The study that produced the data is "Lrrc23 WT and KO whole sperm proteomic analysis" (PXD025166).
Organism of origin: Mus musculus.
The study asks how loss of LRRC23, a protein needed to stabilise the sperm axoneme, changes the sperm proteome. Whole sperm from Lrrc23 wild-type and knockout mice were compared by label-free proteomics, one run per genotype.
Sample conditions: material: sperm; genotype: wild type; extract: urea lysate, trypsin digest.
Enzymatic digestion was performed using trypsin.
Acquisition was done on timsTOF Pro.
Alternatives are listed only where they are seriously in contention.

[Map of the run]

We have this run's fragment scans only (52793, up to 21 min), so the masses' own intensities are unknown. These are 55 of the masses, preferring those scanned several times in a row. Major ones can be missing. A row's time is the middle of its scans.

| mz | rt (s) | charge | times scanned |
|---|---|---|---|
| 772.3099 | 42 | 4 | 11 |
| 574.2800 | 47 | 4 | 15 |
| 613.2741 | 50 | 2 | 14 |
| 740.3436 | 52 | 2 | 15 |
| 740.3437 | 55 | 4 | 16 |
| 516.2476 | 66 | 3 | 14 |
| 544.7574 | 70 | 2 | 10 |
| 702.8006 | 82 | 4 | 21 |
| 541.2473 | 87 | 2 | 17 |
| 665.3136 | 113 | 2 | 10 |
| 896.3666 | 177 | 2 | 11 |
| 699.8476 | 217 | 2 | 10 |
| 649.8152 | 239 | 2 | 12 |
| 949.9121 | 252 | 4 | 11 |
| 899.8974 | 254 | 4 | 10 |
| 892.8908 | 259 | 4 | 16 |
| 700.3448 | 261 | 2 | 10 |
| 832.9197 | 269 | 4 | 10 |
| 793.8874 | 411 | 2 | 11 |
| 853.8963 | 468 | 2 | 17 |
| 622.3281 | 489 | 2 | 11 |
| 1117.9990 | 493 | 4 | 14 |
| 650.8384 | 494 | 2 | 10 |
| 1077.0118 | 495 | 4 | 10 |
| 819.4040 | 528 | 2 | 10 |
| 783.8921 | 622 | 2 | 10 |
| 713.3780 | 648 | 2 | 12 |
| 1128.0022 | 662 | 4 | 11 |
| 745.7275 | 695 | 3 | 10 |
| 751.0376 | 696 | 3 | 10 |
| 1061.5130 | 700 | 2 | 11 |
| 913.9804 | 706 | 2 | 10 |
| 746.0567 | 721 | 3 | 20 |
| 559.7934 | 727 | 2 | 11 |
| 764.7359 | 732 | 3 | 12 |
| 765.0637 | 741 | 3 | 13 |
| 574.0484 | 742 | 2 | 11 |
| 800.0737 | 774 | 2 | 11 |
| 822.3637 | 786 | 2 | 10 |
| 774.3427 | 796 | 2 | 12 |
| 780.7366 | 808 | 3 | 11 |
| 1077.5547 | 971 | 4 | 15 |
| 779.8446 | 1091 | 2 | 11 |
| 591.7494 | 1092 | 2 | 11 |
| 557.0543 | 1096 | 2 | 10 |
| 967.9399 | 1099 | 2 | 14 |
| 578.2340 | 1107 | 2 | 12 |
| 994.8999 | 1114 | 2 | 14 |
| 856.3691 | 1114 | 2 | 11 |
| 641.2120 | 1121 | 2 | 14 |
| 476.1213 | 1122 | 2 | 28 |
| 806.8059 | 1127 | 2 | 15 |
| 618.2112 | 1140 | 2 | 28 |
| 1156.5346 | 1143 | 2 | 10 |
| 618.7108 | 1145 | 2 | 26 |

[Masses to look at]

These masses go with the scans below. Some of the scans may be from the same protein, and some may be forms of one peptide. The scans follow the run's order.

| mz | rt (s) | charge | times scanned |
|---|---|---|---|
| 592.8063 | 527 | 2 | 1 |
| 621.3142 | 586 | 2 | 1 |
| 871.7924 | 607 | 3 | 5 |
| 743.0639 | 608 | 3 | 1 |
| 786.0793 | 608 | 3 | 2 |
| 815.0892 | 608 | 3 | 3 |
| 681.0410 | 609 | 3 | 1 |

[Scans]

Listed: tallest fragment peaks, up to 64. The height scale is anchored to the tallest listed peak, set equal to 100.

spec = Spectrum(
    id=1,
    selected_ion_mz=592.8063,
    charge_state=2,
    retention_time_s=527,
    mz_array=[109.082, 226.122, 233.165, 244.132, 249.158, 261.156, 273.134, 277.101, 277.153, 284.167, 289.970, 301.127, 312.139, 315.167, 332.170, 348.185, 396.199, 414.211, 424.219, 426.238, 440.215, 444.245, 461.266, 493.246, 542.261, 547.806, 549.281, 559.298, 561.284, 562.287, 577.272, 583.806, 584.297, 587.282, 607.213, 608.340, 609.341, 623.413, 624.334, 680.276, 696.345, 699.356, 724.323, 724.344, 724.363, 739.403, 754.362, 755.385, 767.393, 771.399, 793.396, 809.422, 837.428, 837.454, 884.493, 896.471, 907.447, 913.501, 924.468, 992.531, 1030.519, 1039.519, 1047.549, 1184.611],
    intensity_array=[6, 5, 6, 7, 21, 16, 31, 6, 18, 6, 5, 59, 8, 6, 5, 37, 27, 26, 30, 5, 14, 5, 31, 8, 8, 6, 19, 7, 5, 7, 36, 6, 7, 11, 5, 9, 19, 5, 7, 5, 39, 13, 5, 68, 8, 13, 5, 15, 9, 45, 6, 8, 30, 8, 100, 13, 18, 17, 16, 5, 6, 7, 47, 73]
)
Explained peaks: 244.132: y2-17, 249.158: int(YI-28), 261.156: y2, 273.134: a2, 277.153: int(YI), 301.127: b2, 315.167: int(LSN), 348.185: y3, 396.199: b3-18, 414.211: b3, 424.219: int(IYF), 440.215: int(YIY), 444.245: y4-17, 461.266: y4, 549.281: a4, 577.272: b4, 583.806: precursor-18^2, 584.297: precursor-17^2, 587.282: int(YIYF), 608.340: y5, 696.345: a5, 724.344: b5, 754.362: y6-17, 771.399: y6, 837.428: b6, 884.493: y7, 924.468: b7, 1030.519: y8-17, 1047.549: y8, 1184.611: precursor
Call: HYIYFLSNK (99%)

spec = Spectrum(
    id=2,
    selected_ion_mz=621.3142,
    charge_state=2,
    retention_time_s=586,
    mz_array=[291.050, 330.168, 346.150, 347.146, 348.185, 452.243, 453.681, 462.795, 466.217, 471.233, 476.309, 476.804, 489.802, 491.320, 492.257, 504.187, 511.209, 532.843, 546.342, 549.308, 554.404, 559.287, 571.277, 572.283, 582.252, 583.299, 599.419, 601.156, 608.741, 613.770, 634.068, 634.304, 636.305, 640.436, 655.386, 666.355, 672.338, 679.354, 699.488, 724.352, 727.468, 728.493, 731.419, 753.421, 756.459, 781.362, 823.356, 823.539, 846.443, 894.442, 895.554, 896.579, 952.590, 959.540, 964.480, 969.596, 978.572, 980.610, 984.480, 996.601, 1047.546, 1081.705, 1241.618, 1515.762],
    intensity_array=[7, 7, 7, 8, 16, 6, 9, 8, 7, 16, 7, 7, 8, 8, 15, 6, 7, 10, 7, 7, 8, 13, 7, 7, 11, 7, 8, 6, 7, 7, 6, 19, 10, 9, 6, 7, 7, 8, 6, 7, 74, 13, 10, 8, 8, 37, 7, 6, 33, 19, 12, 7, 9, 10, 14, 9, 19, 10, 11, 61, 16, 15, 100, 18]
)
Explained peaks: 348.185: y3, 471.233: b3, 781.362: b5, 894.442: b6, 1047.546: y8, 1241.618: precursor
Call: [+57.0215]-HYIYFLSNK (30%); else H[+57.0215]YIYFLSNK (5%)
Positional isomers that this scan does not fully resolve.

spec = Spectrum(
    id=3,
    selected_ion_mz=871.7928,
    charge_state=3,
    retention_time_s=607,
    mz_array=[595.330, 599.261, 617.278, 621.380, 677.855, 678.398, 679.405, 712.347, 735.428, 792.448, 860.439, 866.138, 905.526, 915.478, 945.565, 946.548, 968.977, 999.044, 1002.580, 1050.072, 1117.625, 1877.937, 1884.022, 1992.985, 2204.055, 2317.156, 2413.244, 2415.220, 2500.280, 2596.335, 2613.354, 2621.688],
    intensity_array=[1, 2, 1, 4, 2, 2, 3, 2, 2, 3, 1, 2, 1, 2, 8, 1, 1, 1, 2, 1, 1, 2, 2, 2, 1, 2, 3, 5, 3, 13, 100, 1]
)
Explained peaks: 599.261: b6-18, 617.278: b6, 621.380: y5, 677.855: b12^2, 712.347: b7-18, 735.428: y6, 915.478: b8, 945.565: y8, 999.044: y17^2, 1884.022: y16, 1992.985: b18, 2413.244: y21, 2500.280: y22, 2613.354: precursor
Call: LSEGETIK[+57.0215]PVENAENPLNPVIHR (35%)

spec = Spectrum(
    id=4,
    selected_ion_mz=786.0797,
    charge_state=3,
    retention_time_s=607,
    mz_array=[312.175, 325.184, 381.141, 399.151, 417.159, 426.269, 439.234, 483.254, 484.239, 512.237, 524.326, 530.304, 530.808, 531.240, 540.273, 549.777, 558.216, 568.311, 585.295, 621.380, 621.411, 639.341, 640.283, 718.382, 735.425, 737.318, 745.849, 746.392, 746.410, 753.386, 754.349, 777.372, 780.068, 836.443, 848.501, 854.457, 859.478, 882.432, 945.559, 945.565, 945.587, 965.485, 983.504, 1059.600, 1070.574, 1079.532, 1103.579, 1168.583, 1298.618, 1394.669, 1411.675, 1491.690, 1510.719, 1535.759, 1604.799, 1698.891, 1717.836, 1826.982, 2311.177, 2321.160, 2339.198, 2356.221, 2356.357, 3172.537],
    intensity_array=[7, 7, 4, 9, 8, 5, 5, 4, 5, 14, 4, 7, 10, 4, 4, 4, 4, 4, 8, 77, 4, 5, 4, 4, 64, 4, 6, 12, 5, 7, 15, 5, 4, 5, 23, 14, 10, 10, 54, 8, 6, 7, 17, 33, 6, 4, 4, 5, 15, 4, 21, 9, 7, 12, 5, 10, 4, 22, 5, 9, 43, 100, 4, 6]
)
Explained peaks: 312.175: y2, 325.184: int(NPL), 399.151: b4-18, 417.159: b4, 483.254: b9-18^2, 512.237: b5-18, 524.326: y4, 530.304: y9^2, 540.273: b10-18^2, 621.380: y5, 718.382: y6-17, 735.425: y6, 745.849: b14-18^2, 780.068: precursor-18^3, 836.443: b8-18, 848.501: y7, 854.457: b8, 945.565: y8, 965.485: b9-18, 983.504: b9, 1059.600: y9, 1079.532: b10-18, 1168.583: b11, 1411.675: b13, 1491.690: b14-17, 1604.799: b15-17, 1698.891: y15, 1717.836: b16-18, 1826.982: y16, 2356.221: precursor
Call: EGETIKPVENAENPLNPVIHR (99%)

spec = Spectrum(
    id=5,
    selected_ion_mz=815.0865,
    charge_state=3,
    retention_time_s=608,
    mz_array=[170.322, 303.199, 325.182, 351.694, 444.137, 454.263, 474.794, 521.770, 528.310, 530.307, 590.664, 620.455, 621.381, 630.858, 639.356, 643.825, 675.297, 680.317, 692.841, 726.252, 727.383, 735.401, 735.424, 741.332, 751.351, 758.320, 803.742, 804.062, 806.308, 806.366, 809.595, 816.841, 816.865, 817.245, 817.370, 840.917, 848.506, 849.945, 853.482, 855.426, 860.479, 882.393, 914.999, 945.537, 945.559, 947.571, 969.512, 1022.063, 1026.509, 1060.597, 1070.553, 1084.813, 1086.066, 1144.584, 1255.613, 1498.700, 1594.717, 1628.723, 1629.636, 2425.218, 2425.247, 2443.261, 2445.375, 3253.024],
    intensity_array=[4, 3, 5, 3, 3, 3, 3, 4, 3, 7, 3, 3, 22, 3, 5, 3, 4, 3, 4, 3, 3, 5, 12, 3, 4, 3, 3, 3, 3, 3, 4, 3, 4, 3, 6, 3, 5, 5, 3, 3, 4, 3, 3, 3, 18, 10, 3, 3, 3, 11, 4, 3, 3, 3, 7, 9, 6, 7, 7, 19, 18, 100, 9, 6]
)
Compared with scan 4, the neutral mass is about 87.02 Da heavier. Shared peaks include scan 4's y5, y6, y7, y8 and y9^2. Moved by the same mass: scan 4's b11 to 1255.613 (b12 here), b13 to 1498.700 (b14 here).
Explained peaks: 454.263: int(KPVE), 530.307: y9^2, 621.381: y5, 735.424: y6, 741.332: b14-17^2, 848.506: y7, 849.945: y15^2, 945.559: y8, 1255.613: b12, 1498.700: b14, 2443.261: precursor
Call: SEGETIKPVENAENPLNPVIHR (90%)

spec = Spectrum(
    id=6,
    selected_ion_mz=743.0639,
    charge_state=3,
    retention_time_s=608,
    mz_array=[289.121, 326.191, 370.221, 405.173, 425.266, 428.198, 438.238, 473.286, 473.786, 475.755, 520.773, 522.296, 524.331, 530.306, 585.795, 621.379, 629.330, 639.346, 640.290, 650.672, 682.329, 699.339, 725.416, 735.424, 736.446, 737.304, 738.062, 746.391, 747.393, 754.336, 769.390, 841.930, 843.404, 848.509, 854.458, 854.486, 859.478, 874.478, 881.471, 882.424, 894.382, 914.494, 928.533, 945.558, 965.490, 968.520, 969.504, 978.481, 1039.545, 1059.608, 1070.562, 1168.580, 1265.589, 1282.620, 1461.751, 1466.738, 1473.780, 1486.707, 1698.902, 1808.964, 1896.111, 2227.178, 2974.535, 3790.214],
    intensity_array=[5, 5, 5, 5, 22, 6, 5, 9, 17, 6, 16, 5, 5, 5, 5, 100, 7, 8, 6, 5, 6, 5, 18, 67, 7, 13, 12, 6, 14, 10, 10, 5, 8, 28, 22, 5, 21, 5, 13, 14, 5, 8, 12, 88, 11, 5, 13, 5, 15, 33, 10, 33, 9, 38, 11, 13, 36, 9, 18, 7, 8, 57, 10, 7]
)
Relative to scan 4, this peptide measures about 129.05 Da lighter. Recurring here: scan 4's y4, y5, y6, y7, y8, y9, y9^2 and y15. Shifted by that mass: that scan's b8 to 725.416 (b7 here), b9 to 854.458 (b8 here), b11 to 1039.545 (b10 here), b13 to 1282.620 (b12 here).
Explained peaks: 425.266: y3, 473.286: y8^2, 475.755: b9-18^2, 524.331: y4, 530.306: y9^2, 621.379: y5, 640.290: int(PVENAE), 725.416: b7, 735.424: y6, 848.509: y7, 854.458: b8, 928.533: y8-17, 945.558: y8, 968.520: b9, 1039.545: b10, 1059.608: y9, 1168.580: b11, 1265.589: b12-17, 1282.620: b12, 1698.902: y15, 1808.964: y16-18, 2227.178: precursor
Call: GETIKPVENAENPLNPVIHR (99%)

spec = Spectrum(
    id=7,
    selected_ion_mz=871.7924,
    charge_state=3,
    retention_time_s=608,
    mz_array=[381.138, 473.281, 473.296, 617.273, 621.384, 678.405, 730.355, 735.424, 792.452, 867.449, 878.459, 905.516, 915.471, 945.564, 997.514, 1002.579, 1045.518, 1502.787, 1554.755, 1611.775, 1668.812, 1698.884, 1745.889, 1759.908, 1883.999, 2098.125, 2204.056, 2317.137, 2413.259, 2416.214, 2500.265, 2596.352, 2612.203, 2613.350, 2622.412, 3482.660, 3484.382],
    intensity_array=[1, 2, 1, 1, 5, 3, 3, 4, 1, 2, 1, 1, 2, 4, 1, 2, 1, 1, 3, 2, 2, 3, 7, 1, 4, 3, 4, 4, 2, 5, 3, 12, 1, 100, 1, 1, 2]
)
Relative to scan 5, the neutral mass is about 170.12 Da heavier. Shared peaks include scan 5's y5, y6 and y8. Moved by the same mass: scan 5's b14 to 1668.812 (b15 here).
Explained peaks: 473.281: y8^2, 617.273: b6, 621.384: y5, 730.355: b7, 735.424: y6, 915.471: b8, 945.564: y8, 1045.518: b19^2, 1554.755: b14, 1668.812: b15, 1698.884: y15, 1883.999: y16, 2098.125: y18, 2413.259: y21, 2500.265: y22, 2613.350: precursor
Call: LSEGETIK[+57.0215]PVENAENPLNPVIHR (85%)

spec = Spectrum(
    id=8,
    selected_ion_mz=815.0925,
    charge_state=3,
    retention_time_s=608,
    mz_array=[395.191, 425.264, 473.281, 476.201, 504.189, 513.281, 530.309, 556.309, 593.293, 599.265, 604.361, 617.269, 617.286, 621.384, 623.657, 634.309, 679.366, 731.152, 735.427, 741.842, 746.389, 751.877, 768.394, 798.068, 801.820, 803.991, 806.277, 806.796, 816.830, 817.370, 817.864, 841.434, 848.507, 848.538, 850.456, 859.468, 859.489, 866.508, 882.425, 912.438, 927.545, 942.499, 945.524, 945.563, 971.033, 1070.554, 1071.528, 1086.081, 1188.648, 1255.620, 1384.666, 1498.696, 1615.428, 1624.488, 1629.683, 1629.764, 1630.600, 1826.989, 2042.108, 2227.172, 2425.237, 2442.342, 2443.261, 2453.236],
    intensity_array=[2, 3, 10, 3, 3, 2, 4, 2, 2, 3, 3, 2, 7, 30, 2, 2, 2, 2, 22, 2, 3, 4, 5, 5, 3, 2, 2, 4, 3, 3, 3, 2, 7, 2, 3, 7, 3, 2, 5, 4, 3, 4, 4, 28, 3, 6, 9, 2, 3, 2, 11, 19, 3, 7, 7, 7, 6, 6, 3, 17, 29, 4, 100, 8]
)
The same precursor as scan 5 and at about the same time. The peaks in common include scan 5's b12, b14, y5, y6, y7, y8 and y9^2.
Explained peaks: 425.264: y3, 473.281: y8^2, 476.201: a5, 504.189: b5, 530.309: y9^2, 599.265: b6-18, 604.361: y5-17, 617.286: b6, 621.384: y5, 735.427: y6, 751.877: y13^2, 841.434: y15-17^2, 848.507: y7, 945.563: y8, 1070.554: b10, 1188.648: y10, 1255.620: b12, 1384.666: b13, 1498.696: b14, 1826.989: y16, 2227.172: y20, 2443.261: precursor
Call: SEGETIKPVENAENPLNPVIHR (99%)

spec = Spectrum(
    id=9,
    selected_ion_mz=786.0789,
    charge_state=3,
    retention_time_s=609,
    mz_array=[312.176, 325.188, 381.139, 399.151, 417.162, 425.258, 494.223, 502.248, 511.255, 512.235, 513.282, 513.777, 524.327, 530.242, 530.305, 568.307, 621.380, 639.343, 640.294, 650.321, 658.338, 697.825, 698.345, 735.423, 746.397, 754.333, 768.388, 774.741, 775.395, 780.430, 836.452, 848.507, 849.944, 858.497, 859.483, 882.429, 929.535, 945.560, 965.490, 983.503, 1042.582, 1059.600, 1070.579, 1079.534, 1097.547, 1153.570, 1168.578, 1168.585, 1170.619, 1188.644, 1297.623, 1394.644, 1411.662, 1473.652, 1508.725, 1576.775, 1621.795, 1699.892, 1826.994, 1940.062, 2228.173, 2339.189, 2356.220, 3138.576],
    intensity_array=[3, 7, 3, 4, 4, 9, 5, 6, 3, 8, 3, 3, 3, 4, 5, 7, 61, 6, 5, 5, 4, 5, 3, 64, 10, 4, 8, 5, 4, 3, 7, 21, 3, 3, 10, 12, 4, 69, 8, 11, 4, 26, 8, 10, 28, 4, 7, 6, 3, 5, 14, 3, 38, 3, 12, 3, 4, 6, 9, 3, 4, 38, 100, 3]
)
Same precursor as scan 4 and at about the same time. Shared peaks include that scan's y4, y5, y6, y7, y8, y9, y9^2 and y16.
Explained peaks: 312.176: y2, 325.188: int(NPL), 399.151: b4-18, 417.162: b4, 425.258: y3, 502.248: a5, 512.235: b5-18, 524.327: y4, 530.242: b5, 530.305: y9^2, 621.380: y5, 640.294: int(PVENAE), 658.338: b6, 697.825: b13-17^2, 735.423: y6, 836.452: b8-18, 848.507: y7, 849.944: y15^2, 945.560: y8, 965.490: b9-18, 983.503: b9, 1042.582: y9-17, 1059.600: y9, 1079.534: b10-18, 1097.547: b10, 1168.585: b11, 1170.619: y10-18, 1188.644: y10, 1297.623: b12, 1394.644: b13-17, 1411.662: b13, 1508.725: b14, 1621.795: b15, 1826.994: y16, 1940.062: y17, 2356.220: precursor
Call: EGETIKPVENAENPLNPVIHR (99%)

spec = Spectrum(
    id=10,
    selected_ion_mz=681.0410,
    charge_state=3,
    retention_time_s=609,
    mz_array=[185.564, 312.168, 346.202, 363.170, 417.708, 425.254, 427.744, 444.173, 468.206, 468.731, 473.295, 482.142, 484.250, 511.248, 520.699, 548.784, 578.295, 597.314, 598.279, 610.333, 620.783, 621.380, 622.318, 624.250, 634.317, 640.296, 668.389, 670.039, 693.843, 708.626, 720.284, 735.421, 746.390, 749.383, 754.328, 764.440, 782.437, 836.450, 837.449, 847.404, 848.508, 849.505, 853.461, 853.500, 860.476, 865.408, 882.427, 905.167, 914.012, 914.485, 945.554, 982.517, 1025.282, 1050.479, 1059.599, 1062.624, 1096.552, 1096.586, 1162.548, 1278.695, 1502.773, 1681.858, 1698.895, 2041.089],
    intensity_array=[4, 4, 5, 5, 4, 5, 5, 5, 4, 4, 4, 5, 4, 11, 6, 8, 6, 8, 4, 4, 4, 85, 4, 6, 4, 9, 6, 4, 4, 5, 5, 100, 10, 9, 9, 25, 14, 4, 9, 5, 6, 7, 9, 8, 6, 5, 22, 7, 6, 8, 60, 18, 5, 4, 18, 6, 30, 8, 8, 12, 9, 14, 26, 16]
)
Compared with scan 6, this peptide measures about 186.07 Da lighter. Shared peaks include scan 6's y3, y5, y6, y7, y8, y9 and y15. Shifted by that mass: that scan's b8 to 668.389 (b6 here), b9 to 782.437 (b7 here), b10 to 853.461 (b8 here), b11 to 982.517 (b9 here), b12 to 1096.552 (b10 here).
Explained peaks: 425.254: y3, 444.173: int(ENAE), 511.248: int(PVENA), 548.784: b10^2, 597.314: b11^2, 621.380: y5, 668.389: b6, 735.421: y6, 764.440: b7-18, 782.437: b7, 836.450: b8-17, 848.508: y7, 853.461: b8, 914.012: y16^2, 945.554: y8, 982.517: b9, 1059.599: y9, 1096.552: b10, 1502.773: y13, 1681.858: y15-17, 1698.895: y15
Call: TIKPVENAENPLNPVIHR (99%)

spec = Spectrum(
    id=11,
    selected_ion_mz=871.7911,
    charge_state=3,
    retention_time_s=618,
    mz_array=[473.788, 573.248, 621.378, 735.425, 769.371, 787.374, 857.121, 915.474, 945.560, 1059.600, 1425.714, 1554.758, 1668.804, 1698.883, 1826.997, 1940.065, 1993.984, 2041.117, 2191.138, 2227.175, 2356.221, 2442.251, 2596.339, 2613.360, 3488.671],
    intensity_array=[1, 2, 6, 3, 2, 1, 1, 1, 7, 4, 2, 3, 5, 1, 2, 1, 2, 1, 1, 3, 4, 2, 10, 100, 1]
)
Same precursor as scan 7 and at about the same time. A modification may sit on another residue here, which would move the fragments between the two sites. Recurring here: scan 7's b8, b14, b15, y5, y6, y8 and y15.
Explained peaks: 573.248: b5, 621.378: y5, 735.425: y6, 769.371: b7-18, 787.374: b7, 915.474: b8, 945.560: y8, 1059.600: y9, 1425.714: b13, 1554.758: b14, 1668.804: b15, 1698.883: y15, 1826.997: y16, 1940.065: y17, 2041.117: y18, 2227.175: y20, 2356.221: y21, 2613.360: precursor
Call: [+57.0215]-LSEGETIKPVENAENPLNPVIHR (65%)

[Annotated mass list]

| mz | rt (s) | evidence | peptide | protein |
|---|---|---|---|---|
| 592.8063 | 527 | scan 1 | HYIYFLSNK | Ak9 |
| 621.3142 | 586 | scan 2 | [+57.0215]-HYIYFLSNK (only a guess) | Ak9, if the peptide is right |
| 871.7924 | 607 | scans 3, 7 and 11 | LSEGETIK[+57.0215]PVENAENPLNPVIHR | Ak9 |
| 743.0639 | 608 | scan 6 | GETIKPVENAENPLNPVIHR | Ak9 |
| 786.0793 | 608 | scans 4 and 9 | EGETIKPVENAENPLNPVIHR | Ak9 |
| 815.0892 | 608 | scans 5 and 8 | SEGETIKPVENAENPLNPVIHR | Ak9 |
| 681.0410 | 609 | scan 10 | TIKPVENAENPLNPVIHR | Ak9 |

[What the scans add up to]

- Scans 1, 4, 5, 6, 7, 8, 9 and 10: 6 peptides of Adenylate kinase 9 (Ak9, G3UYQ4). These scans cover residues 1339-1370 of its 1894 residues. Scans 2, 3 and 11 may belong here too.